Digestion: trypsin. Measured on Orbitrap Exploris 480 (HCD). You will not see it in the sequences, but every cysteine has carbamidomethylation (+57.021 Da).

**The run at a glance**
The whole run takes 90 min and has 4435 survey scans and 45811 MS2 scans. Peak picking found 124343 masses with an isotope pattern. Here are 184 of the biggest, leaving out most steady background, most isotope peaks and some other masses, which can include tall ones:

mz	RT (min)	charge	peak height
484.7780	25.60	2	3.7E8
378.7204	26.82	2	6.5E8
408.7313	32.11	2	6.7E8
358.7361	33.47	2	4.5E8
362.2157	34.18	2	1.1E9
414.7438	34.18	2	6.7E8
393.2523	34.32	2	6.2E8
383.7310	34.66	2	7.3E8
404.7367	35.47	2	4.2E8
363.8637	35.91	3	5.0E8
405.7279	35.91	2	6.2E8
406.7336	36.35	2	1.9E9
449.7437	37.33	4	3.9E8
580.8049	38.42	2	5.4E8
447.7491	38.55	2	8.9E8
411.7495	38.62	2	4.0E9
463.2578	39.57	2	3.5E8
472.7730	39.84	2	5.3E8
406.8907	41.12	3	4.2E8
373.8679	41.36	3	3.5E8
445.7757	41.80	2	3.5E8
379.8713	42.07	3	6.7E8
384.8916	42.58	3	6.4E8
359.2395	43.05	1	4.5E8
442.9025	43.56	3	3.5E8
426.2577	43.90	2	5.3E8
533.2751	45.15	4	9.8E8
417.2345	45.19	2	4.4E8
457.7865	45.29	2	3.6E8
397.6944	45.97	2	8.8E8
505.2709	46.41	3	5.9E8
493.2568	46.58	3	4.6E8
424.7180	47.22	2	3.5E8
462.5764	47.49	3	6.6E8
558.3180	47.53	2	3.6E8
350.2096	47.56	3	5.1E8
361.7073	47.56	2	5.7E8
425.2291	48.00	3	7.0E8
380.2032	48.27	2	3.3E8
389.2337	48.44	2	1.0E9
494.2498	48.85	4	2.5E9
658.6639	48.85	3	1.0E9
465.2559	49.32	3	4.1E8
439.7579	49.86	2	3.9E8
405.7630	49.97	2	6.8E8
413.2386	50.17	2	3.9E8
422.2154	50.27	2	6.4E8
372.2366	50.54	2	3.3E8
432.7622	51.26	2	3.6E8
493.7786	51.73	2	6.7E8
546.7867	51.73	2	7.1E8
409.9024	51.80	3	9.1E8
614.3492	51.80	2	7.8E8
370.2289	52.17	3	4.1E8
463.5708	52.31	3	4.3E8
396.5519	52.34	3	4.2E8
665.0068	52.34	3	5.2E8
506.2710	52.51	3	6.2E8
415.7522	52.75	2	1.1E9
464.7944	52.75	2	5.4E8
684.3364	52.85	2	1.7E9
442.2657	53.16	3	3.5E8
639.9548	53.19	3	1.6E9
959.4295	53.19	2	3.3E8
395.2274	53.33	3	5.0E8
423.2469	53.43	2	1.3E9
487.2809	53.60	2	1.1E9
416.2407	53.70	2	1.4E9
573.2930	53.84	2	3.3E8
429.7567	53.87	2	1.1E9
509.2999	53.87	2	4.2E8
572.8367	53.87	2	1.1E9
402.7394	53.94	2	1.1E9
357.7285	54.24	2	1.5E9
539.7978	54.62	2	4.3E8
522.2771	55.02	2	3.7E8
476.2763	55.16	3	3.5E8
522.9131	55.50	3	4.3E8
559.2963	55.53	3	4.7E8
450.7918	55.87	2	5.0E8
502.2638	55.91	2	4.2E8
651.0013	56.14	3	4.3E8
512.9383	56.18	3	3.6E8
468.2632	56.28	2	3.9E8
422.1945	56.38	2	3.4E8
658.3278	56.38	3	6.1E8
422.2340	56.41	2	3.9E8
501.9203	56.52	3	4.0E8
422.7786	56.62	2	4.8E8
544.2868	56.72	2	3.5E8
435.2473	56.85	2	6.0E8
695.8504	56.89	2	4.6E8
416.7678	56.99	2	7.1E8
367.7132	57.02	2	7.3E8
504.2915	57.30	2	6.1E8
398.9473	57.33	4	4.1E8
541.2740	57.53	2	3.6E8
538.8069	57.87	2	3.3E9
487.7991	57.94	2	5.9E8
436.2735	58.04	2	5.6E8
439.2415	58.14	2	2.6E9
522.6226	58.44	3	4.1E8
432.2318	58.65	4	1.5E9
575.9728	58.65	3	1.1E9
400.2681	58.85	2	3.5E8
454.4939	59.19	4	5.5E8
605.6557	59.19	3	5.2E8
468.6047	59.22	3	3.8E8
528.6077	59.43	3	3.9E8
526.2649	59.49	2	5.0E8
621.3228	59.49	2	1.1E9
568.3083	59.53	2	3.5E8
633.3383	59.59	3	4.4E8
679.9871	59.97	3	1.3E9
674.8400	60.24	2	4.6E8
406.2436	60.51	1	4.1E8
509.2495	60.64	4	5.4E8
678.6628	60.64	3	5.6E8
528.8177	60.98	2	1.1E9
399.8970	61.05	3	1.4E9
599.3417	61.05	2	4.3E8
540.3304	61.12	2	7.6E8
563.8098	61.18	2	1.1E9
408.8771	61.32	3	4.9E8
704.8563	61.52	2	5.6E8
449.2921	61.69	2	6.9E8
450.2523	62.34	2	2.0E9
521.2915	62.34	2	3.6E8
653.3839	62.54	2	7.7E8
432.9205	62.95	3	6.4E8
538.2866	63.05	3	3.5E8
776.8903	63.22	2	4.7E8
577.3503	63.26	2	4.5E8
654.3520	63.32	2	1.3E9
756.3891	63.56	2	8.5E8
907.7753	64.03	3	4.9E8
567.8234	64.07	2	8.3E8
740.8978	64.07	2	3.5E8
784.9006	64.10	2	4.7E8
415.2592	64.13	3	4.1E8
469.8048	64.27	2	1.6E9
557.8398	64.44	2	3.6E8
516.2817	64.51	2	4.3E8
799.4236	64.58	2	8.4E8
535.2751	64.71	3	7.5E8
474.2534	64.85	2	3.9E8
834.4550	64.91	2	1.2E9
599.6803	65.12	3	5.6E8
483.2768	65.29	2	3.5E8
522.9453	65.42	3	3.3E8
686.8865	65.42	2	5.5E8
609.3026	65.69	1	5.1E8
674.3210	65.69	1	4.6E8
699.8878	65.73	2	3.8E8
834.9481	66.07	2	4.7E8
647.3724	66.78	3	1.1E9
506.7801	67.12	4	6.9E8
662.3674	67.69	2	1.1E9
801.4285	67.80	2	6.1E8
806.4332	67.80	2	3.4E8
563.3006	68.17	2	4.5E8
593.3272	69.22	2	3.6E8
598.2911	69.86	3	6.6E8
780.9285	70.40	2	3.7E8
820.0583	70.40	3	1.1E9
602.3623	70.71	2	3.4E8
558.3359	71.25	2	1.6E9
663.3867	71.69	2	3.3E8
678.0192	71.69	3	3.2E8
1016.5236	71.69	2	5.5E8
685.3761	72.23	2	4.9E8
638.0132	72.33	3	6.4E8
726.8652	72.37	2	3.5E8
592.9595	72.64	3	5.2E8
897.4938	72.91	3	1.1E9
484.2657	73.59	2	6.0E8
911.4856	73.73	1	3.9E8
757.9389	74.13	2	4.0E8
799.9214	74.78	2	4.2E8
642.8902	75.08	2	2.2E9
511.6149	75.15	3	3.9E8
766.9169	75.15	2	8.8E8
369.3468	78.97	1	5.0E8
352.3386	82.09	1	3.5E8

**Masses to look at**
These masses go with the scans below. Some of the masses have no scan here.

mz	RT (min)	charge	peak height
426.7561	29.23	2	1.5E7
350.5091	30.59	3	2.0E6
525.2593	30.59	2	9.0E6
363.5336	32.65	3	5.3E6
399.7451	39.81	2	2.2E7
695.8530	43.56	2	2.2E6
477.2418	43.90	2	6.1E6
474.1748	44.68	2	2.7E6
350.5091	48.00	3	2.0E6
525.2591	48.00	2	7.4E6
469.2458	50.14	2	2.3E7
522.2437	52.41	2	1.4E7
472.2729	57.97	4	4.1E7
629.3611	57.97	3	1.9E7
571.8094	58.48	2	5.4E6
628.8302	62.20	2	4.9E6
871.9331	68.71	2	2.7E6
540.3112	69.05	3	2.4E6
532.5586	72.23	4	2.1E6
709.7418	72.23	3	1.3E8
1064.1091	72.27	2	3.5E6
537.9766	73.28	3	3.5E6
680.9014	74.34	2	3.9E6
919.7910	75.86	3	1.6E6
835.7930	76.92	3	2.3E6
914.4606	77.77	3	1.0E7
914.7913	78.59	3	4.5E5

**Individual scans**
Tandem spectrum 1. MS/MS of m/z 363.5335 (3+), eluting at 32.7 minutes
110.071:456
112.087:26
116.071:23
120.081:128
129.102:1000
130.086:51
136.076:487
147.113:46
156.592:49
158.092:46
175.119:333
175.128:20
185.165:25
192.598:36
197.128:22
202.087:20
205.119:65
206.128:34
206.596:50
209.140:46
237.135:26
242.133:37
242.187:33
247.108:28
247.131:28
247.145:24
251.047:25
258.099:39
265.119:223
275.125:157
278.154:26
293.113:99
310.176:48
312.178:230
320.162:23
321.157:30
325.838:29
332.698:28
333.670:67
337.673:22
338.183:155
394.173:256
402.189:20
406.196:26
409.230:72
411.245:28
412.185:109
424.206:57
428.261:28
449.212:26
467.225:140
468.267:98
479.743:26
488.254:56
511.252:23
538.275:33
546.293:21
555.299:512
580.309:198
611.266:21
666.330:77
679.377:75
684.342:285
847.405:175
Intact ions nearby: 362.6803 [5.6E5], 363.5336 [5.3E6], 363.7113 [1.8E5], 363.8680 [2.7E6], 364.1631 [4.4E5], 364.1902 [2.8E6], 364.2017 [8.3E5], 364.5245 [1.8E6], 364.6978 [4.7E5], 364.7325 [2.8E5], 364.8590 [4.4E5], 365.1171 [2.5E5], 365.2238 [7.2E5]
Peak labels: 175.119 y1 +R, 312.178 y2 +H, 156.592 y2++, 411.245 y3 +V, 206.128 y3++, 468.267 y4 +G, 555.299 y5 +S, 278.154 y5++, 684.342 y6 +E, 847.405 y7 +Y, 424.206 y7++, 488.254 y8++ +K, 325.838 y8+++, 242.187 b2 +LK, 158.092 y1-NH3, 538.275 y5-NH3, 666.330 y6-H2O, 333.670 y6-H2O++, 479.743 y8-NH3++, 209.140 int(VH-CO), 237.135 int(VH), 265.119 int(YE-CO), 293.113 int(YE), 110.071 H immonium, 112.087 R-NH3 immonium, 136.076 Y immonium
Best hit: LKYESGVHR
Conf.: 99%
Likely interfering peptide: HHHVIEYR (3+, m/z 364.19): 275.125 b2, 338.183 y2, 412.185 b3, 467.225 y3, 511.252 b4, 580.309 y4, 679.377 y5

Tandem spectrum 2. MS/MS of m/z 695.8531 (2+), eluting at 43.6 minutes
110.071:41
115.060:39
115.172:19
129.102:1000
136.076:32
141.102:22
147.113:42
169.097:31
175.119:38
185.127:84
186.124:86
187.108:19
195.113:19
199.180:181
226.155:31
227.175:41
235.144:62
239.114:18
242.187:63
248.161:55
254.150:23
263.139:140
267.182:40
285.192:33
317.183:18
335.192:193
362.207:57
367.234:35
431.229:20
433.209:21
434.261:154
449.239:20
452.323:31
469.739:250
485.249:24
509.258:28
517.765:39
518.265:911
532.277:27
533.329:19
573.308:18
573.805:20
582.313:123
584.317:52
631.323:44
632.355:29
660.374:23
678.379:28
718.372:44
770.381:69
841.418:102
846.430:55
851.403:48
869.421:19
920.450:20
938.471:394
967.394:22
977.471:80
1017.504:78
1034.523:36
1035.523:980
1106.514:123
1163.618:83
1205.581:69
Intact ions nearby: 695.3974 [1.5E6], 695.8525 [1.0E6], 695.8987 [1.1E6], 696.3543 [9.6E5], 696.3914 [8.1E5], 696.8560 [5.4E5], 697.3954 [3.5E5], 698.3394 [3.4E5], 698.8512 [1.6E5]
Peak labels: 175.119 y1 +R, 718.372 y6, 846.430 y7 +Q, 977.471 y8 +M, 1106.514 y9 +E, 1205.581 y10 +V, 186.124 b2 +GK, 285.192 b3 +V, 169.097 b2-NH3, 267.182 b3-H2O
Best hit: GKVEMQAETLER
Conf.: 90%

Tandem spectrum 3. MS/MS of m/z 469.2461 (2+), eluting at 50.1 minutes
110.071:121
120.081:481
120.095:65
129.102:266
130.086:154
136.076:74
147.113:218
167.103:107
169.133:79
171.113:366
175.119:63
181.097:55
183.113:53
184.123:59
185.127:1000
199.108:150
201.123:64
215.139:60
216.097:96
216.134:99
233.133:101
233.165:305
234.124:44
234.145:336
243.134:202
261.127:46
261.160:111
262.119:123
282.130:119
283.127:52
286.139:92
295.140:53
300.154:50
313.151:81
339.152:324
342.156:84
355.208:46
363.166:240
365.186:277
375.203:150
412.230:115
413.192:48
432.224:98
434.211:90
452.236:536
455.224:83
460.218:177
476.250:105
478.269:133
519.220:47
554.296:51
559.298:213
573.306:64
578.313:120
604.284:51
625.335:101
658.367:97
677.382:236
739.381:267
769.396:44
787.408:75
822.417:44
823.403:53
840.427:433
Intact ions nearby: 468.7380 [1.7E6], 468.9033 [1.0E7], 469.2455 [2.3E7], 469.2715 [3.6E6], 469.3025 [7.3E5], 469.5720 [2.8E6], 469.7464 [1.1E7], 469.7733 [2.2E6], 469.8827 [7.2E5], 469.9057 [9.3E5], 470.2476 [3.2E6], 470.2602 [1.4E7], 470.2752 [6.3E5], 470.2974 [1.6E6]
Peak labels: 147.113 y1 +K, 234.145 y2 +S, 365.186 y3 +M, 478.269 y4 +I, 625.335 y5 +F, 739.381 y6 +N, 840.427 y7 +T, 199.108 b2 +PT, 313.151 b3 +N, 460.218 b4 +F, 573.306 b5 +I, 129.102 y1-H2O, 130.086 y1-NH3, 216.134 y2-H2O, 822.417 y7-H2O, 823.403 y7-NH3, 181.097 b2-H2O, 295.140 b3-H2O, 171.113 a2, 432.224 a4, 363.166 int(TNF), 375.203 int(NFI), 476.250 int(TNFI), 120.081 F immonium
Best hit: PTNFIMSK
Conf.: 99%

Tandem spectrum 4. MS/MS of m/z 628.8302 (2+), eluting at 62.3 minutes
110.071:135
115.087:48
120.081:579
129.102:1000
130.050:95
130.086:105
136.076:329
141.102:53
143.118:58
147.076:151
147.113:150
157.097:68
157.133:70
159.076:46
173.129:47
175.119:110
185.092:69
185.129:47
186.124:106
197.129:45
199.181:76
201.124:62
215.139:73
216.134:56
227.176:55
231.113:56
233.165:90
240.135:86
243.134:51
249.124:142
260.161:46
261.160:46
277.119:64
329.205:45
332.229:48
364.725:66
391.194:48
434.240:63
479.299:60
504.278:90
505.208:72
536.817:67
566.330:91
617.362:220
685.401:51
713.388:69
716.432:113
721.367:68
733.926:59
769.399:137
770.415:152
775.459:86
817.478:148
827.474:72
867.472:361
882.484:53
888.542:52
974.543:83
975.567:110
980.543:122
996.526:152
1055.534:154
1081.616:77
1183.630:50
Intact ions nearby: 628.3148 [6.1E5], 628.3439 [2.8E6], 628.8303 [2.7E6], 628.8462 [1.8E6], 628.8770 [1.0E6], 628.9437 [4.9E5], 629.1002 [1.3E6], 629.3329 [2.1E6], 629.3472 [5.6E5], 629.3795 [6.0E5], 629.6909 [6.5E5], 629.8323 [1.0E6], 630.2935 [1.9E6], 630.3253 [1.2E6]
Peak labels: 175.119 y1 +R, 391.194 y3 +SE, 504.278 y4 +I, 617.362 y5 +I, 716.432 y6 +V, 817.478 y7 +T, 980.543 y8 +Y, 277.119 b2 +EF, 249.124 a2, 120.081 F immonium, 136.076 Y immonium
Best hit: EFYTVIISER
Conf.: 99%

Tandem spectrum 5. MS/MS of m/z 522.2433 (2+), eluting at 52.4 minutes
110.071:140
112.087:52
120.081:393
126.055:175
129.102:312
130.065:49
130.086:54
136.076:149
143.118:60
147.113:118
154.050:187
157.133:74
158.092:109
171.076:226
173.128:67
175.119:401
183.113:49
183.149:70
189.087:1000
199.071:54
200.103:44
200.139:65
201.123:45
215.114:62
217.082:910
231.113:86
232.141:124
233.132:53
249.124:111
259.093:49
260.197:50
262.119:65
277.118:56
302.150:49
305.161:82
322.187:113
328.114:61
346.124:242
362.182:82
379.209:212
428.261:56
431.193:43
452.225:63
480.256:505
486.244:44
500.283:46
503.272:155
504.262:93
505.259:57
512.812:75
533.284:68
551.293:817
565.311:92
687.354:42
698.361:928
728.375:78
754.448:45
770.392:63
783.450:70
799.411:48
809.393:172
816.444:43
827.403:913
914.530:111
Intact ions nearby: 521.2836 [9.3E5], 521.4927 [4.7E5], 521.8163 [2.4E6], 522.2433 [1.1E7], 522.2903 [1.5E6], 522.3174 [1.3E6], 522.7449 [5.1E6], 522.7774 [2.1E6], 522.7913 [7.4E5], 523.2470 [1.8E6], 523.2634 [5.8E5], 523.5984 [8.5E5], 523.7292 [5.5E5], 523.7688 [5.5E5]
Peak labels: 175.119 y1 +R, 232.141 y2 +G, 379.209 y3 +F, 480.256 y4 +T, 551.293 y5 +A, 698.361 y6 +F, 827.403 y7 +E, 217.082 b2 +SE, 346.124 b3 +E, 158.092 y1-NH3, 215.114 y2-NH3, 362.182 y3-NH3, 533.284 y5-H2O, 809.393 y7-H2O, 199.071 b2-H2O, 328.114 b3-H2O, 189.087 a2, 231.113 int(TF-H2O), 249.124 int(TF), 259.093 int(EE), 277.118 int(EF), 112.087 R-NH3 immonium, 120.081 F immonium
Best hit: SEEFATFGR
Conf.: 99%

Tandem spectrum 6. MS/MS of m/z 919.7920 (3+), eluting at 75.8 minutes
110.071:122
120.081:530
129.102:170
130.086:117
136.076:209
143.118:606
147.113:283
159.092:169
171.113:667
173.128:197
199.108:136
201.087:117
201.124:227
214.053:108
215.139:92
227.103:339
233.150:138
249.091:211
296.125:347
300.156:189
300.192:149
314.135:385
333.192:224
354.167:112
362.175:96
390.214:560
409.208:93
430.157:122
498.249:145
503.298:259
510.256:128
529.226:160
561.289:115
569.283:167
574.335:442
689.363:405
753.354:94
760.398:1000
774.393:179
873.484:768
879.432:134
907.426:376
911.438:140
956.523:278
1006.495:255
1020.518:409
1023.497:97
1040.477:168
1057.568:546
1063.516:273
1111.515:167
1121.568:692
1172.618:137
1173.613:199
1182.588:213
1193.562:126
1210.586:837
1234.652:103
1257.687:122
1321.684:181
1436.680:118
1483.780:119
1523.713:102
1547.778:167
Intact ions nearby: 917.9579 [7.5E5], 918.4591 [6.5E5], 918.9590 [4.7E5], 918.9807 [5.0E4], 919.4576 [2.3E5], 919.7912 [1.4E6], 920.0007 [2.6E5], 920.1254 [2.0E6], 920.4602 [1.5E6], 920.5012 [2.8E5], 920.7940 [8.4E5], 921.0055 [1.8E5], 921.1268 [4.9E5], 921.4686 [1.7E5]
Peak labels: 147.113 y1 +K, 333.192 y2 +W, 390.214 y3 +G, 503.298 y4 +L, 574.335 y5 +A, 689.363 y6 +D, 760.398 y7 +A, 873.484 y8 +I, 1020.518 y9 +M[Oxidation], 1121.568 y10 +T, 561.289 y10++, 1234.652 y11 +I, 1321.684 y12 +S, 1547.778 y14 +PE, 774.393 y14++, 171.113 b2 +VA, 300.156 b3 +E, 529.226 b5 +ND, 907.426 b9, 1006.495 b10 +V, 1063.516 b11 +G, 1210.586 b12 +F, 1436.680 b14 +PE, 1523.713 b15 +S, 129.102 y1-H2O, 130.086 y1-NH3, 956.523 y9-CH4SO, 1057.568 y10-CH4SO, 1257.687 y12-CH4SO, 1483.780 y14-CH4SO, 1193.562 b12-NH3, 143.118 a2, 879.432 a9, 1182.588 a12, 173.128 int(SI-CO), 199.108 int(PE-CO), 201.087 int(AE), 201.124 int(SI), 215.139 int(IT), 227.103 int(PE), 249.091 int(TM[Oxidation]), 296.125 int(PES-H2O), 314.135 int(PES), 362.175 int(ITM[Oxidation]), 430.157 int(AEND), 110.071 H immonium, 120.081 F immonium, 159.092 W immonium
Best hit: VAENDLAGHVGFPESITM[Oxidation]IADALGWK
Conf.: 99%

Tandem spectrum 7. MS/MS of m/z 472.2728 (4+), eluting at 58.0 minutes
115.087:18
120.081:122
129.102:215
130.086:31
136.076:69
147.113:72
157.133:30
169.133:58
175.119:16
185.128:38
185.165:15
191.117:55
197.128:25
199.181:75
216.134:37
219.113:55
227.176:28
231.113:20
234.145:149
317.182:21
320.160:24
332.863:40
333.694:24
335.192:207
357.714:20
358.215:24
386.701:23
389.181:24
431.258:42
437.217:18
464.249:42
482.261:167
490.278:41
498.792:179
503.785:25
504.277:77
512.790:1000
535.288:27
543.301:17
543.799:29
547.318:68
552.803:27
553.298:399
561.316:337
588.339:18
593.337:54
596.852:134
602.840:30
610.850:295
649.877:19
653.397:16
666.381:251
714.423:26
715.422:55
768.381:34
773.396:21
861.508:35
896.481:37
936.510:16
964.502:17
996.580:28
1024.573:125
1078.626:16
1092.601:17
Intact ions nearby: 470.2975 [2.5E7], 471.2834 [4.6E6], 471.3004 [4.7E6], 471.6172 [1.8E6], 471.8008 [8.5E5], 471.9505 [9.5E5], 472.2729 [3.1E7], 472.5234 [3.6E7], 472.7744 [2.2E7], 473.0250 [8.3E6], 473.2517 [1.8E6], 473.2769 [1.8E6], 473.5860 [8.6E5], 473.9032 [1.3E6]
Peak labels: 147.113 y1 +K, 234.145 y2 +S, 335.192 y3 +T, 482.261 y4 +F, 553.298 y5 +A, 666.381 y6 +I, 333.694 y6++, 129.102 b2++ +KK, 861.508 b7, 431.258 b7++, 1024.573 b8 +Y, 512.790 b8++, 561.316 b9++ +P, 610.850 b10++ +V, 130.086 y1-NH3, 216.134 y2-H2O, 317.182 y3-H2O, 464.249 y4-H2O, 535.288 y5-H2O, 503.785 b8-H2O++, 504.277 b8-NH3++, 552.803 b9-NH3++, 996.580 a8, 157.133 int(IA-CO), 169.133 int(PV-CO), 185.128 int(IA), 191.117 int(AF-CO), 197.128 int(PV), 219.113 int(AF), 320.160 int(AFT), 120.081 F immonium, 136.076 Y immonium
Best hit: KKFRPFGYPVIAFTSK
Conf.: 99%

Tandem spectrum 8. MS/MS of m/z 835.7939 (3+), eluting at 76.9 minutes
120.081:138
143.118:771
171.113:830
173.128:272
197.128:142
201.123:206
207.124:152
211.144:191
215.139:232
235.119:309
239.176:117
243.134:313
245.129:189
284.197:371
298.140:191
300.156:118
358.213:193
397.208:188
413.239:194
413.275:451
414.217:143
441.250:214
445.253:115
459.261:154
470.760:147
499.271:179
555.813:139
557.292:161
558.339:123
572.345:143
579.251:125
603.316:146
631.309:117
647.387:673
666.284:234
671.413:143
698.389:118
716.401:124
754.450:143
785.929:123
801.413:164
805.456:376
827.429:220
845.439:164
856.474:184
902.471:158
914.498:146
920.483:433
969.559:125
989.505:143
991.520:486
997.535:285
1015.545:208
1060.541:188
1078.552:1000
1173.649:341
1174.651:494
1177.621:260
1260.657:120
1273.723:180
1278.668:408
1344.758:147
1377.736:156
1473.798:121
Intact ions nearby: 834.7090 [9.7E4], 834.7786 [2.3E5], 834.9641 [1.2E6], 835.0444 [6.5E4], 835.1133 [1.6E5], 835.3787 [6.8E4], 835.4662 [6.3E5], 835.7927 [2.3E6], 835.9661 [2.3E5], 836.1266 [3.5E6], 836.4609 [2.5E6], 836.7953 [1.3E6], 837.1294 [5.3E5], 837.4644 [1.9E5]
Peak labels: 413.275 y4, 647.387 y6 +PH, 805.456 y8 +GT, 920.483 y9 +D, 991.520 y10 +A, 1078.552 y11 +S, 1177.621 y12 +V, 1278.668 y13 +T, 1377.736 y14 +V, 171.113 b2 +AV, 284.197 b3 +I, 413.239 b4 +E, 557.292 b6 +GS, 801.413 b8 +PF, 914.498 b9 +I, 1015.545 b10 +T, 902.471 y9-H2O, 1060.541 y11-H2O, 1260.657 y13-H2O, 997.535 b10-H2O, 143.118 a2, 173.128 int(VT-CO), 197.128 int(IT-H2O), 201.123 int(VT), 207.124 int(PH-CO), 211.144 int(PI), 215.139 int(IT), 235.119 int(PH), 243.134 int(IE), 245.129 int(PF), 300.156 int(IEG), 358.213 int(PFI), 445.253 int(PHPI), 459.261 int(PFIT), 558.339 int(PHPII), 572.345 int(PFITL), 671.413 int(PFITLV), 120.081 F immonium
Best hit: AVIEGSPFITLVTVSADGTPHPIIA
Conf.: 99%

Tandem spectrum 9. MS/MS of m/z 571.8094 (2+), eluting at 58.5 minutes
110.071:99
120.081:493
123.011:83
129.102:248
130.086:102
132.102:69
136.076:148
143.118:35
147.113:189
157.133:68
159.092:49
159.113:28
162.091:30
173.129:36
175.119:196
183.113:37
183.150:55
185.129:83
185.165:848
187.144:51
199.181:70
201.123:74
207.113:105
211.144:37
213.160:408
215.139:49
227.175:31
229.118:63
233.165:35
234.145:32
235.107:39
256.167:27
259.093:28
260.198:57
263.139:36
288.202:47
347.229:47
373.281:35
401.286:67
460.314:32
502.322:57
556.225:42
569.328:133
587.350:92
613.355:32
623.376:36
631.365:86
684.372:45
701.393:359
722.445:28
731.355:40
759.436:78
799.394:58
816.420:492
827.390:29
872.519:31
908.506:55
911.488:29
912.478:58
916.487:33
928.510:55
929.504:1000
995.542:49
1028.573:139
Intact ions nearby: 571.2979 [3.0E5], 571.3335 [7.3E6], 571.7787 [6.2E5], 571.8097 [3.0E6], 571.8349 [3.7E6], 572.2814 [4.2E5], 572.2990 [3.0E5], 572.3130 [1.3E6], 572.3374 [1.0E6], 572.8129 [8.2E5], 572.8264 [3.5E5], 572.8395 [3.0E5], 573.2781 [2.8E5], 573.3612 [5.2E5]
Peak labels: 147.113 y1 +K, 234.145 y2 +S, 347.229 y3 +L, 460.314 y4 +I, 623.376 y5 +Y, 722.445 y6 +V, 908.506 y8 +GE, 995.542 y9 +S, 235.107 b2 +FS, 129.102 y1-H2O, 130.086 y1-NH3, 207.113 a2, 120.081 F immonium, 136.076 Y immonium
Best hit: FSGEVYILSK
Conf.: 99%

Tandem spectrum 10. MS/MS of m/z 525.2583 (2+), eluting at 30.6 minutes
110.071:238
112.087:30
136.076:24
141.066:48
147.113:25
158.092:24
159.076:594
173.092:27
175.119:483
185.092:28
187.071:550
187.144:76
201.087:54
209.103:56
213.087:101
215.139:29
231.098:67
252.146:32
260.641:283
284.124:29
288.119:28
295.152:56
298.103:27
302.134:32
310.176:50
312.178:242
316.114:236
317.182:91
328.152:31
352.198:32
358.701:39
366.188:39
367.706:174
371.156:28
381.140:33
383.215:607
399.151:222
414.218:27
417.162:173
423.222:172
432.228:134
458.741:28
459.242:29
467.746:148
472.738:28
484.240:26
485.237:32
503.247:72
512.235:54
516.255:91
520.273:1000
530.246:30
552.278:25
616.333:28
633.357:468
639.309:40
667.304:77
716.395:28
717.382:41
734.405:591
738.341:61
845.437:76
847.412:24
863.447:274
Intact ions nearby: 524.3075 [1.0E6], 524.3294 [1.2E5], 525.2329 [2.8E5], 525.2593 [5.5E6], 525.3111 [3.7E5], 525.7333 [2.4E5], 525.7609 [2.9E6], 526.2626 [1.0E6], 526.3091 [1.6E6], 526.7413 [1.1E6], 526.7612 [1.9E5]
Peak labels: 175.119 y1 +R, 312.178 y2 +H, 383.215 y3 +A, 520.273 y4 +H, 260.641 y4++, 633.357 y5 +L, 317.182 y5++, 734.405 y6 +T, 367.706 y6++, 863.447 y7 +E, 432.228 y7++, 467.746 y8++ +A, 187.071 b2 +DA, 316.114 b3 +E, 417.162 b4 +T, 530.246 b5 +L, 667.304 b6 +H, 738.341 b7 +A, 158.092 y1-NH3, 295.152 y2-NH3, 366.188 y3-NH3, 503.247 y4-NH3, 616.333 y5-NH3, 716.395 y6-H2O, 717.382 y6-NH3, 358.701 y6-H2O++, 845.437 y7-H2O, 423.222 y7-H2O++, 458.741 y8-H2O++, 298.103 b3-H2O, 399.151 b4-H2O, 512.235 b5-H2O, 159.076 a2, 288.119 a3, 639.309 a6, 516.255 p-H2O++, 173.092 int(AE-CO), 187.144 int(TL-CO), 201.087 int(AE), 209.103 int(HA), 213.087 int(ET-H2O), 215.139 int(TL), 231.098 int(ET), 284.124 int(AET-H2O), 302.134 int(AET), 352.198 int(TLH), 110.071 H immonium, 112.087 R-NH3 immonium, 459.242 y8-H2O++ isotope
Best hit: DAETLHAHR
Conf.: 99%

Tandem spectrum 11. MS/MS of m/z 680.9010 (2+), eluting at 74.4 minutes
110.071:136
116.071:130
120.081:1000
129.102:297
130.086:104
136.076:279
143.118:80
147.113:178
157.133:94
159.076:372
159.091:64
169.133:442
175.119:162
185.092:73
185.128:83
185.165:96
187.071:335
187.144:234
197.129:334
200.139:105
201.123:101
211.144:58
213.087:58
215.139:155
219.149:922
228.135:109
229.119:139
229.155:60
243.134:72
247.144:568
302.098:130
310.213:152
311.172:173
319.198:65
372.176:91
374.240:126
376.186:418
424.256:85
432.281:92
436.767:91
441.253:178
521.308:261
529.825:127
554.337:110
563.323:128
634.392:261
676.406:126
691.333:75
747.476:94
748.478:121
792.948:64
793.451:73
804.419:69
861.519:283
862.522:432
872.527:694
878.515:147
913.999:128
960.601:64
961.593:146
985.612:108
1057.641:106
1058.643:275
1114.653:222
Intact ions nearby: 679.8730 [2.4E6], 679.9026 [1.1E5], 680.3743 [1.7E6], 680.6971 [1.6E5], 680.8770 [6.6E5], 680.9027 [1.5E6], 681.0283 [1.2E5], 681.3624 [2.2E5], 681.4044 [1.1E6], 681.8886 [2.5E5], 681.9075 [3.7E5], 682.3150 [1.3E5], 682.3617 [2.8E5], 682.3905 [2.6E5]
Peak labels: 147.113 y1 +K, 319.198 y3 +TA, 432.281 y4 +L, 563.323 y5 +M, 676.406 y6 +I, 872.527 y8 +PV, 436.767 y8++, 985.612 y9 +L, 1114.653 y10 +E, 247.144 b2 +FV, 376.186 b3 +E, 129.102 y1-H2O, 130.086 y1-NH3, 200.139 y2-H2O, 201.123 y2-NH3, 219.149 a2, 310.213 int(LPV), 441.253 int(PVIM), 554.337 int(PVIML), 120.081 F immonium
Best hit: FVELPVIMLTAK
Conf.: 99%

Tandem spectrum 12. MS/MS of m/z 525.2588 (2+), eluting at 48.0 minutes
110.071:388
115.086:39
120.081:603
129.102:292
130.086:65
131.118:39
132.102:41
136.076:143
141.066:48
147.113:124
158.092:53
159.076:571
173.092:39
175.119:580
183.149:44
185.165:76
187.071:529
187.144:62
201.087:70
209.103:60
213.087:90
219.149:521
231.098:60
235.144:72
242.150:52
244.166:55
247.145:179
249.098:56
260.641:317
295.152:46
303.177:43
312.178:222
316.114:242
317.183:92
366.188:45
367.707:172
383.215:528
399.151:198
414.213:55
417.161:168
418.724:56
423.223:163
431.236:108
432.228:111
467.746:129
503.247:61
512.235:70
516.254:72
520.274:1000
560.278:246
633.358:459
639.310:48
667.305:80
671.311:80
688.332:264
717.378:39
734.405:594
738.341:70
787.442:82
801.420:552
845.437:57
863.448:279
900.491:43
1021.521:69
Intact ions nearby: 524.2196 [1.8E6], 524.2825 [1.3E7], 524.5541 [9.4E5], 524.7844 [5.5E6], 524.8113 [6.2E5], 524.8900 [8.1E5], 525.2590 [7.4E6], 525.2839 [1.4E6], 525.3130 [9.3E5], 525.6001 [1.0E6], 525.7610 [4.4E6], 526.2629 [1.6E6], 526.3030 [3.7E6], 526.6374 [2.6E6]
The same precursor as scan 10, but 17 min later. Shared peaks include that scan's y4++, y5, y5++, y6, y6++, y7, y7++ and y8++.
Peak labels: 175.119 y1 +R, 312.178 y2 +H, 383.215 y3 +A, 520.274 y4 +H, 260.641 y4++, 633.358 y5 +L, 317.183 y5++, 734.405 y6 +T, 367.707 y6++, 863.448 y7 +E, 432.228 y7++, 467.746 y8++ +A, 187.071 b2 +DA, 316.114 b3 +E, 417.161 b4 +T, 667.305 b6 +LH, 738.341 b7 +A, 158.092 y1-NH3, 295.152 y2-NH3, 366.188 y3-NH3, 503.247 y4-NH3, 717.378 y6-NH3, 845.437 y7-H2O, 423.223 y7-H2O++, 399.151 b4-H2O, 512.235 b5-H2O, 159.076 a2, 639.310 a6, 516.254 p-H2O++, 173.092 int(AE-CO), 201.087 int(AE), 209.103 int(HA), 213.087 int(ET-H2O), 231.098 int(ET), 110.071 H immonium
Best hit: DAETLHAHR
Conf.: 99%

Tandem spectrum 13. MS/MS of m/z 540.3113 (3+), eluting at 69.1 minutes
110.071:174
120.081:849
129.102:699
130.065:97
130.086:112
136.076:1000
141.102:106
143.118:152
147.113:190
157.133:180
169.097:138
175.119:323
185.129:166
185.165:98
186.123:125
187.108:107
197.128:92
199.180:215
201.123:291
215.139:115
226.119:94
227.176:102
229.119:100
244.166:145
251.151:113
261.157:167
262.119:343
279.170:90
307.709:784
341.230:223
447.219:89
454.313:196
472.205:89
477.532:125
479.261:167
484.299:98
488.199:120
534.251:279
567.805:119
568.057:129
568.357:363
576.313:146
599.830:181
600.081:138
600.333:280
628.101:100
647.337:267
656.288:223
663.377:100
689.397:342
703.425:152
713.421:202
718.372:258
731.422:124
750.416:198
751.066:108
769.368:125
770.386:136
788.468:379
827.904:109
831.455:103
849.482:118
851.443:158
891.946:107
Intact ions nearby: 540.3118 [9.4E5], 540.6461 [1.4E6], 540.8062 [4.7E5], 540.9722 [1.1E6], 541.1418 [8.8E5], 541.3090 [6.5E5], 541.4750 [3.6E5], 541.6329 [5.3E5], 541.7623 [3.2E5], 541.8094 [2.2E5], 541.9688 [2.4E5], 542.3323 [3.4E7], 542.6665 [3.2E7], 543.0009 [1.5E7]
Peak labels: 147.113 y1 +K, 261.157 y2 +N, 447.219 y4 +AD, 534.251 y5 +S, 647.337 y6 +L, 718.372 y7 +A, 831.455 y8 +L, 251.151 b2 +IH, 479.261 b4 +LD, 576.313 b5 +P, 689.397 b6 +L, 788.468 b7 +V, 129.102 y1-H2O, 130.086 y1-NH3, 110.071 H immonium
Best hit: IHLDPLVLALSADNK
Conf.: 99%
Likely interfering peptide: SGDLDPAIVSFIQQK (3+, m/z 539.95): 488.199 b5, 656.288 b7, 663.377 y5, 750.416 y6, 769.368 b8, 849.482 y7

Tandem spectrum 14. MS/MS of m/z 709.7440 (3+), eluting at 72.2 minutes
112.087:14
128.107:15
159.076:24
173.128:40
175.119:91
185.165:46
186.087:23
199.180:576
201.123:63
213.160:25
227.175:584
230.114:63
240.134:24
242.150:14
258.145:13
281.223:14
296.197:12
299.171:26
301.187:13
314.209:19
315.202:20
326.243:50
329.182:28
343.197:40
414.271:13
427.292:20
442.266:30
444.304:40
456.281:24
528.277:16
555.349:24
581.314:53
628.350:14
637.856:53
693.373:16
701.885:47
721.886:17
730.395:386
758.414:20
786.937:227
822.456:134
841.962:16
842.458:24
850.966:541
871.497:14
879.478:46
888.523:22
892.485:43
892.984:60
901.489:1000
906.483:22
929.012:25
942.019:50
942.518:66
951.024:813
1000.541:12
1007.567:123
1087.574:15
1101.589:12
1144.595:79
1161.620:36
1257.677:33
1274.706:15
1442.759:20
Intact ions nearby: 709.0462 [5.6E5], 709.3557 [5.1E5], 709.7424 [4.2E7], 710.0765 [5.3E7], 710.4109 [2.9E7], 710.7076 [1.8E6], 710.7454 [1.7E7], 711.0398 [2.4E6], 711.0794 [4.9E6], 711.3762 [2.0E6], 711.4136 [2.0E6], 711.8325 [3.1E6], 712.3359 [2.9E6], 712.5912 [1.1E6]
Peak labels: 175.119 y1 +R, 444.304 y3 +LR, 888.523 y7, 1161.620 y10 +GSE, 581.314 y10++, 1274.706 y11 +I, 637.856 y11++, 701.885 y12++ +Q, 730.395 y13++ +G, 786.937 y14++ +L, 822.456 y15++ +A, 850.966 y16++ +G, 901.489 y17++ +T, 951.024 y18++ +V, 1007.567 y19++ +L, 227.175 b2 +IL, 326.243 b3 +V, 427.292 b4 +T, 555.349 b6 +GA, 758.414 y6-NH3, 871.497 y7-NH3, 1000.541 y8-NH3, 1087.574 y9-NH3, 1144.595 y10-NH3, 1257.677 y11-NH3, 693.373 y12-NH3++, 1442.759 y13-NH3, 721.886 y13-NH3++, 841.962 y16-H2O++, 842.458 y16-NH3++, 892.485 y17-H2O++, 892.984 y17-NH3++, 942.019 y18-H2O++, 942.518 y18-NH3++, 199.180 a2, 159.076 int(TG), 173.128 int(VT-CO), 185.165 int(LV-CO), 186.087 int(GQ), 201.123 int(VT), 213.160 int(LV), 230.114 int(TGA), 240.134 int(VTG-H2O), 242.150 int(QI), 258.145 int(VTG), 296.197 int(LVT-H2O), 299.171 int(LGQ), 314.209 int(LVT), 329.182 int(VTGA), 343.197 int(TGAL), 112.087 R-NH3 immonium
Best hit: ILVTGALGQIGSELTTELRR
Conf.: 99%

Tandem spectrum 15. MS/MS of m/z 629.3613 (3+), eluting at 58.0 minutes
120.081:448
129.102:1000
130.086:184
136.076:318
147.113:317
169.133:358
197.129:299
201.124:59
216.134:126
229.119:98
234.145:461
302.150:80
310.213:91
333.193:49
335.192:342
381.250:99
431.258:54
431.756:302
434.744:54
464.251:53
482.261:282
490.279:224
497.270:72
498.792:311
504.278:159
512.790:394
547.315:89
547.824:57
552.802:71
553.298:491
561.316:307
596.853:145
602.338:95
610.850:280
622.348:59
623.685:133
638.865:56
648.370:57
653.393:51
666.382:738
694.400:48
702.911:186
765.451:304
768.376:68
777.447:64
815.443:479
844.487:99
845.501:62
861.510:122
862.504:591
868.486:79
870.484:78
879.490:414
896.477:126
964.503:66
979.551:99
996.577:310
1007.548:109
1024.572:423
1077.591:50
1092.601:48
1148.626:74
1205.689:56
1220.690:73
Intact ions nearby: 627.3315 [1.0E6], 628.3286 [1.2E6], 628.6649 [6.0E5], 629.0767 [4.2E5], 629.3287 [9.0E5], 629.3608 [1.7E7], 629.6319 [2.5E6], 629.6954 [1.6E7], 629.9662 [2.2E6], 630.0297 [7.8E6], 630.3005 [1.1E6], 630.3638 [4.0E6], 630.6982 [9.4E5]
The same neutral mass as scan 7, at another charge and at about the same time. Shared peaks include scan 7's b9++, b10++, y1, y2, y3, y4, y5 and y6.
Peak labels: 147.113 y1 +K, 234.145 y2 +S, 335.192 y3 +T, 482.261 y4 +F, 553.298 y5 +A, 666.382 y6 +I, 765.451 y7 +V, 862.504 y8 +P, 431.756 y8++, 815.443 y14++, 879.490 y15++ +K, 129.102 b2++ +KK, 861.510 b7, 431.258 b7++, 1024.572 b8 +Y, 512.790 b8++, 561.316 b9++ +P, 1220.690 b10 +V, 610.850 b10++, 702.911 b12++ +IA, 870.484 b15++ +FTS, 130.086 y1-NH3, 216.134 y2-H2O, 464.251 y4-H2O, 648.370 y6-H2O, 844.487 b7-NH3, 1007.548 b8-NH3, 504.278 b8-NH3++, 552.802 b9-NH3++, 602.338 b10-NH3++, 694.400 b12-NH3++, 996.577 a8, 623.685 p-NH3+++, 169.133 int(PV-CO), 197.129 int(PV), 302.150 int(PFG), 310.213 int(PVI), 381.250 int(PVIA), 120.081 F immonium, 136.076 Y immonium
Best hit: KKFRPFGYPVIAFTSK
Conf.: 99%

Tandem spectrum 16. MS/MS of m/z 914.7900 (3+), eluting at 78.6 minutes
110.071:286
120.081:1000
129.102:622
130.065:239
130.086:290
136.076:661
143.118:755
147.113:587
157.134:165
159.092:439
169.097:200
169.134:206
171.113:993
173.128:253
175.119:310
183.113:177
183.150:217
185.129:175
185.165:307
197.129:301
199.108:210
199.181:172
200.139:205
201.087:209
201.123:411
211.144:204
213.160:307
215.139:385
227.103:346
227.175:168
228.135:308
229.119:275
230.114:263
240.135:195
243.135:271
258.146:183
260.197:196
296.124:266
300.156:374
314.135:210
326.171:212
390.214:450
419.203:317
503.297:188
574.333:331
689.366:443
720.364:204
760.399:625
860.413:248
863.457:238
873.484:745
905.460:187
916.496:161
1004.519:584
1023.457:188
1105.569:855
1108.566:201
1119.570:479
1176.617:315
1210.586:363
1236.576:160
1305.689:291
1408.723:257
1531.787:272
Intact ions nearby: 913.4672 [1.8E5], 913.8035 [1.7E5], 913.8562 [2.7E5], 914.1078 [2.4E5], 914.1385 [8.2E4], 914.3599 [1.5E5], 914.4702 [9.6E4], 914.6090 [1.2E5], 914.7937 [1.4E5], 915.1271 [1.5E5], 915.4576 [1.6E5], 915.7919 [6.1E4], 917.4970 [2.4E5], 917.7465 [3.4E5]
Peak labels: 147.113 y1 +K, 390.214 y3 +GW, 503.297 y4 +L, 574.333 y5 +A, 689.366 y6 +D, 760.399 y7 +A, 873.484 y8 +I, 1004.519 y9 +M, 1105.569 y10 +T, 1305.689 y12 +SI, 1531.787 y14 +PE, 171.113 b2 +VA, 300.156 b3 +E, 1210.586 b12, 129.102 y1-H2O, 130.086 y1-NH3, 860.413 b17-H2O++, 143.118 a2, 157.134 int(LA-CO), 173.128 int(SI-CO), 183.113 int(SI-H2O), 185.129 int(LA), 197.129 int(IT-H2O), 199.108 int(PE-CO), 201.087 int(AE), 201.123 int(SI), 215.139 int(IT), 227.103 int(PE), 229.119 int(DL), 296.124 int(PES-H2O), 314.135 int(PES), 110.071 H immonium, 120.081 F immonium, 159.092 W immonium
Best hit: VAENDLAGHVGFPESITMIADALGWK at M+1
Conf.: 90%

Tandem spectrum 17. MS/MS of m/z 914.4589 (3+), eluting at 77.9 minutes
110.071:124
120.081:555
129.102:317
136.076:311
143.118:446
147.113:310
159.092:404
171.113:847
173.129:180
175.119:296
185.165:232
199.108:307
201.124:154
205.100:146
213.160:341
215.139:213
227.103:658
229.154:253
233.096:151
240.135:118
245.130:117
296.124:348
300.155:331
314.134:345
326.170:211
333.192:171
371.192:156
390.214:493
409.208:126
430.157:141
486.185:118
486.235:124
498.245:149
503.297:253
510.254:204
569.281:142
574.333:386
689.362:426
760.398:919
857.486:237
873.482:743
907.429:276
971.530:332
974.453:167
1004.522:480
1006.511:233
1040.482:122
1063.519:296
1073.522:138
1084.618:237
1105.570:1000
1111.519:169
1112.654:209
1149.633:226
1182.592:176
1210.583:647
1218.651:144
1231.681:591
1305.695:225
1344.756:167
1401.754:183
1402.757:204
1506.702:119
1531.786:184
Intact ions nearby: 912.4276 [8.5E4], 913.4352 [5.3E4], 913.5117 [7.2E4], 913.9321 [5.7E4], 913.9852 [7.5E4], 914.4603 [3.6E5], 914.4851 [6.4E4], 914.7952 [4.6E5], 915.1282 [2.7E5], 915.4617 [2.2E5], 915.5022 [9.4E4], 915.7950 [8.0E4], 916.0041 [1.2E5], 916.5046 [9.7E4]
Against scan 6, the neutral mass is about 16.00 Da lighter. Shared peaks include that scan's y1, y2, y3, y4, y5, y6, y7 and y8. Shifted by that mass: that scan's y9 to 1004.522, y10 to 1105.570, y11 to 1218.651, y12 to 1305.695, y14 to 1531.786.
Peak labels: 147.113 y1 +K, 333.192 y2 +W, 390.214 y3 +G, 503.297 y4 +L, 574.333 y5 +A, 689.362 y6 +D, 760.398 y7 +A, 873.482 y8 +I, 1004.522 y9 +M, 1105.570 y10 +T, 1218.651 y11 +I, 1305.695 y12 +S, 1531.786 y14 +PE, 171.113 b2 +VA, 300.155 b3 +E, 907.429 b9, 1063.519 b11 +VG, 1210.583 b12 +F, 129.102 y1-H2O, 1111.519 b22-NH3++, 143.118 a2, 1182.592 a12, 173.129 int(SI-CO), 199.108 int(PE-CO), 201.124 int(SI), 205.100 int(TM-CO), 215.139 int(IT), 227.103 int(PE), 233.096 int(TM), 245.130 int(FP), 296.124 int(PES-H2O), 314.134 int(PES), 371.192 int(IADA), 430.157 int(AEND), 110.071 H immonium, 120.081 F immonium, 159.092 W immonium
Best hit: VAENDLAGHVGFPESITMIADALGWK
Conf.: 99%

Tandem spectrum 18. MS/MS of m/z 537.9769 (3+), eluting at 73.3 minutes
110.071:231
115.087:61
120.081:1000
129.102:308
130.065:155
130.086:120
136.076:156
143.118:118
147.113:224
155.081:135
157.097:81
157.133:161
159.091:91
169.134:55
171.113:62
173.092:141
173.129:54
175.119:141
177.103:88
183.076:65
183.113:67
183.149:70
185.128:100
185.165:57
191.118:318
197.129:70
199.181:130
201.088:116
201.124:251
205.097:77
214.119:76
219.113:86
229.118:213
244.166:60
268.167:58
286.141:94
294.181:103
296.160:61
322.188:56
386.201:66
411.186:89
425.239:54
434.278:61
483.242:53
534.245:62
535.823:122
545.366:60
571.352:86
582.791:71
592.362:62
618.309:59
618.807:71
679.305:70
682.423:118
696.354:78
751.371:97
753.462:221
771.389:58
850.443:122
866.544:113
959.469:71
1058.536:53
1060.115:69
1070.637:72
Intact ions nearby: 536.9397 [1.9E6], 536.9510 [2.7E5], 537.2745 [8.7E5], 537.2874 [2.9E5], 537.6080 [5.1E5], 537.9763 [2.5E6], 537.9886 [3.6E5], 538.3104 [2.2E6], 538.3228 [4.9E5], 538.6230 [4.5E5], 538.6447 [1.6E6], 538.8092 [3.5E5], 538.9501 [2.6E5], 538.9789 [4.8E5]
Peak labels: 147.113 y1 +K, 545.366 y5, 682.423 y6 +H, 753.462 y7 +A, 866.544 y8 +I, 1070.637 y10 +GF, 535.823 y10++, 592.362 y11++ +L, 201.088 b2 +EA, 129.102 y1-H2O, 130.086 y1-NH3, 183.076 b2-H2O, 296.160 b3-H2O, 411.186 b4-H2O, 173.092 a2, 286.141 int(DLG), 322.188 int(IAH), 110.071 H immonium, 120.081 F immonium
Best hit: EALDLGFIAHLATIK
Conf.: 99%

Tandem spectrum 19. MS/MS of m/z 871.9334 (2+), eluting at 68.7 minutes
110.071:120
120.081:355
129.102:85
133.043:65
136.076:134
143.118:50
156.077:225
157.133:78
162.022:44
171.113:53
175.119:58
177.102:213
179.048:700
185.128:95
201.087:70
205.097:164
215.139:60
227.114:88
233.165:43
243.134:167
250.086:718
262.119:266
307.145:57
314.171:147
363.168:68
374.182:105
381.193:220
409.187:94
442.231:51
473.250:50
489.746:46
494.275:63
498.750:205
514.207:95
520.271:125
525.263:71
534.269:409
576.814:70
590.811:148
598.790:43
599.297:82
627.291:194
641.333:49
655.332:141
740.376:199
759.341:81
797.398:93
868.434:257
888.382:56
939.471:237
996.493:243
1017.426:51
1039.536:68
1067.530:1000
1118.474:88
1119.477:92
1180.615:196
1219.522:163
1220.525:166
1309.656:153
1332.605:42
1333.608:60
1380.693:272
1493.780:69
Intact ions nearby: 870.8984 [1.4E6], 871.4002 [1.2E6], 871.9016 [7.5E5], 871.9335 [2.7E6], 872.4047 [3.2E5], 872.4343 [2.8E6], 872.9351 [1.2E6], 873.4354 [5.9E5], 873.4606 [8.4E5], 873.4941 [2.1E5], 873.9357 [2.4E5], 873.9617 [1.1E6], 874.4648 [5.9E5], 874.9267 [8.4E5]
Peak labels: 179.048 y1 +C, 250.086 y2 +A, 363.168 y3 +I, 514.207 b5, 627.291 b6 +L, 740.376 b7 +L, 797.398 b8 +G, 868.434 b9 +A, 939.471 b10 +A, 996.493 b11 +G, 498.750 b11++, 1067.530 b12 +A, 534.269 b12++, 1180.615 b13 +I, 590.811 b13++, 1309.656 b14 +E, 655.332 b14++, 1380.693 b15 +A, 1493.780 b16 +I, 489.746 b11-H2O++, 525.263 b12-H2O++, 599.297 a6, 1039.536 a12, 143.118 int(LG-CO), 157.133 int(AI-CO), 171.113 int(LG), 185.128 int(AI), 201.087 int(EA), 215.139 int(IE-CO), 243.134 int(IE), 314.171 int(AIE), 110.071 H immonium, 133.043 C(cam) immonium
Best hit: SMTGHLLGAAGAIEAIAC
Conf.: 99%

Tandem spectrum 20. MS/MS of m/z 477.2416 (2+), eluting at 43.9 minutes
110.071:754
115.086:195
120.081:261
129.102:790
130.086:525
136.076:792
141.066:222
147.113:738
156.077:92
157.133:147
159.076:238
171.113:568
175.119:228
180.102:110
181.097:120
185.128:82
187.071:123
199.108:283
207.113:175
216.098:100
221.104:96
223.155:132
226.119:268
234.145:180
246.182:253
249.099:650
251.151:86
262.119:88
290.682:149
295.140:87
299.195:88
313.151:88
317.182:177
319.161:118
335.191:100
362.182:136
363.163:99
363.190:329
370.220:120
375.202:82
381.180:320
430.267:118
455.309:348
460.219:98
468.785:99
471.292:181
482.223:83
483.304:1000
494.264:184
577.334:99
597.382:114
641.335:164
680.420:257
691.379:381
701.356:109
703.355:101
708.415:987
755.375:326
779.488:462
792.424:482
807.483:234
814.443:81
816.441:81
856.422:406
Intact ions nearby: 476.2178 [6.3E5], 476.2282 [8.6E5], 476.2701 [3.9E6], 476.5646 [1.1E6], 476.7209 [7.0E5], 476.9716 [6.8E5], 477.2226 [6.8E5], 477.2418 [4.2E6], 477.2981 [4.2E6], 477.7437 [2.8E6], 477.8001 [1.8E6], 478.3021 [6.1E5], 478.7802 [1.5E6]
Relative to scan 3, the neutral mass is about 15.99 Da heavier. Shared peaks include that scan's b2, b3, b4, y1 and y2. Shifted by that mass: that scan's y3 to 381.180, y4 to 494.264, y5 to 641.335, y6 to 755.375, y7 to 856.422.
Peak labels: 147.113 y1 +K, 234.145 y2 +S, 381.180 y3 +M[Oxidation], 494.264 y4 +I, 641.335 y5 +F, 755.375 y6 +N, 856.422 y7 +T, 199.108 b2 +PT, 313.151 b3 +N, 460.219 b4 +F, 129.102 y1-H2O, 130.086 y1-NH3, 317.182 y3-CH4SO, 430.267 y4-CH4SO, 577.334 y5-CH4SO, 691.379 y6-CH4SO, 792.424 y7-CH4SO, 181.097 b2-H2O, 295.140 b3-H2O, 171.113 a2, 363.163 int(TNF), 375.202 int(NFI), 120.081 F immonium
Best hit: PTNFIM[Oxidation]SK
Conf.: 99%

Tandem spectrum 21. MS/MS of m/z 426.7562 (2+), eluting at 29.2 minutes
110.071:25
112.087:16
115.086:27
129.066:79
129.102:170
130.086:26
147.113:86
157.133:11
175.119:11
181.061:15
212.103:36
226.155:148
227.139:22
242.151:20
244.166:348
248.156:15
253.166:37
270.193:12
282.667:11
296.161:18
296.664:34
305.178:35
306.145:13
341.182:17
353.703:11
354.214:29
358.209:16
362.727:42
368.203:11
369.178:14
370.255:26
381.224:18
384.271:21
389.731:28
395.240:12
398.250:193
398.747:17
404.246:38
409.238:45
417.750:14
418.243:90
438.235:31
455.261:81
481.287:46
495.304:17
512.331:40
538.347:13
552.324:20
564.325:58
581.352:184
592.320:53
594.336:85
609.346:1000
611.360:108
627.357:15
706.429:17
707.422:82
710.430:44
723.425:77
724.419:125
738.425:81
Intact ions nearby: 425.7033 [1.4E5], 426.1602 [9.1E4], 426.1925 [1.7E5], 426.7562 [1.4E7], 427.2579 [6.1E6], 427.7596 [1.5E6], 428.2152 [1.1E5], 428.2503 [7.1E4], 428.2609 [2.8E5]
Peak labels: 147.113 y1 +K, 244.166 y2 +P, 358.209 y3 +N, 455.261 y4 +P, 611.360 y5 +R, 362.727 y6++ +I, 129.066 b2 +GA, 242.151 b3 +I, 398.250 b4 +R, 495.304 b5 +P, 248.156 b5++, 609.346 b6 +N, 305.178 b6++, 353.703 b7++ +P, 129.102 y1-H2O, 130.086 y1-NH3, 226.155 y2-H2O, 227.139 y2-NH3, 341.182 y3-NH3, 438.235 y4-NH3, 594.336 y5-NH3, 707.422 y6-NH3, 354.214 y6-NH3++, 389.731 y7-NH3++, 381.224 b4-NH3, 592.320 b6-NH3, 296.664 b6-NH3++, 370.255 a4, 581.352 a6, 417.750 p-H2O++, 418.243 p-NH3++, 212.103 int(PN), 270.193 int(IR), 368.203 int(RPN), 481.287 int(IRPN), 112.087 R-NH3 immonium
Best hit: GAIRPNPK
Conf.: 99%

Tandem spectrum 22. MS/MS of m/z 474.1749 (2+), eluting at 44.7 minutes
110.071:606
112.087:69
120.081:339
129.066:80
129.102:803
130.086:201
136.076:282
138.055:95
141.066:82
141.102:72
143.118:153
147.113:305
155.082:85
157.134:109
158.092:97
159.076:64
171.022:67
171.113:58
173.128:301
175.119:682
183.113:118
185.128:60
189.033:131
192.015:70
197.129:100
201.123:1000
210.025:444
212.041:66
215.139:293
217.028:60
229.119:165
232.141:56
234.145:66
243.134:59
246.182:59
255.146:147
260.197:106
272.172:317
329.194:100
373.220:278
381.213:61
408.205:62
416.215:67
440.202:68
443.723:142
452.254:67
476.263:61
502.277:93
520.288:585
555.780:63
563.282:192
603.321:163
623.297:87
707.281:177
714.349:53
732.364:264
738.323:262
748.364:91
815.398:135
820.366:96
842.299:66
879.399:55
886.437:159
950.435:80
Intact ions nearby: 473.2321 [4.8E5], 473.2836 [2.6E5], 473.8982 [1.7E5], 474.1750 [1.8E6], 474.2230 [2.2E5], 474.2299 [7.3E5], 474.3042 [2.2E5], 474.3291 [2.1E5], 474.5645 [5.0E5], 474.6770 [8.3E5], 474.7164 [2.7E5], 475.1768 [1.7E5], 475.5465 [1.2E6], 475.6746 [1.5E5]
Peak labels: none
Best hit: unknown

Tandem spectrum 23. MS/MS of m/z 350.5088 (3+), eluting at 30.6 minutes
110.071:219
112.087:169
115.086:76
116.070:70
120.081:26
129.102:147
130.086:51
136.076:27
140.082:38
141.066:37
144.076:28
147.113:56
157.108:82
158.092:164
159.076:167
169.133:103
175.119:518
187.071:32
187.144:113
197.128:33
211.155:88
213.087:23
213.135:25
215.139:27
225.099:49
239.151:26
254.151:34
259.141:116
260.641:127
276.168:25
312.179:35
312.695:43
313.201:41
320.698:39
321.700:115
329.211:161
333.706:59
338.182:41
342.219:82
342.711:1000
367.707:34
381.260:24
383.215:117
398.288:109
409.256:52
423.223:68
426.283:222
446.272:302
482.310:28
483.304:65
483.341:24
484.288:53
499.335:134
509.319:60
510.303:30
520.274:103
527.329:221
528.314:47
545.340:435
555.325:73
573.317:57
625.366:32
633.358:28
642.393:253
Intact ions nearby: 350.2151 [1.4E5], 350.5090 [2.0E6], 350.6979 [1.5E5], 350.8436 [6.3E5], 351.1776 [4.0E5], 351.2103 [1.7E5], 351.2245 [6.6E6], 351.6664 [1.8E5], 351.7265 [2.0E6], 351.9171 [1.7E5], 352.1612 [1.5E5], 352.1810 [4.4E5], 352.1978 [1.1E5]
The same neutral mass as scan 12, in a different charge state, but 17 min earlier. Recurring here: that scan's b2, y1, y2, y3, y4, y4++, y5 and y6++.
Peak labels: 175.119 y1 +R, 312.179 y2 +H, 383.215 y3 +A, 520.274 y4 +H, 260.641 y4++, 633.358 y5 +L, 367.707 y6++ +T, 187.071 b2 +DA, 157.108 y1-H2O, 158.092 y1-NH3, 423.223 y7-H2O++, 159.076 a2, 110.071 H immonium, 112.087 R-NH3 immonium
Best hit: DAETLHAHR
Conf.: 99%

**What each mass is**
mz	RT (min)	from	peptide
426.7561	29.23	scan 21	GAIRPNPK
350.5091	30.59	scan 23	DAETLHAHR
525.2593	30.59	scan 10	DAETLHAHR
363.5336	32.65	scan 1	LKYESGVHR
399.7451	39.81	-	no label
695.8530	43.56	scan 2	GKVEMQAETLER
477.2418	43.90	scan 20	PTNFIM[Oxidation]SK
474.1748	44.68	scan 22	no label
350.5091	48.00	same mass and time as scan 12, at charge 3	DAETLHAHR
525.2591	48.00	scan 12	DAETLHAHR
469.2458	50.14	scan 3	PTNFIMSK
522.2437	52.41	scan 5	SEEFATFGR
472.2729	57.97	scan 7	KKFRPFGYPVIAFTSK
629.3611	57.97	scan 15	KKFRPFGYPVIAFTSK
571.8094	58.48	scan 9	FSGEVYILSK
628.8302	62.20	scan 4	EFYTVIISER
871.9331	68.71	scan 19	SMTGHLLGAAGAIEAIAC
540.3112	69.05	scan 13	IHLDPLVLALSADNK
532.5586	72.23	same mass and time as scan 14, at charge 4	ILVTGALGQIGSELTTELRR
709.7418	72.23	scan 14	ILVTGALGQIGSELTTELRR
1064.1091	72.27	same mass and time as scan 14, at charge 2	ILVTGALGQIGSELTTELRR
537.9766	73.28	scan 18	EALDLGFIAHLATIK
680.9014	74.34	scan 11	FVELPVIMLTAK
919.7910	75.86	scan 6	VAENDLAGHVGFPESITM[Oxidation]IADALGWK
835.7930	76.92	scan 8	AVIEGSPFITLVTVSADGTPHPIIA
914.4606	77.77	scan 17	VAENDLAGHVGFPESITMIADALGWK
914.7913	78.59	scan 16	VAENDLAGHVGFPESITMIADALGWK at M+1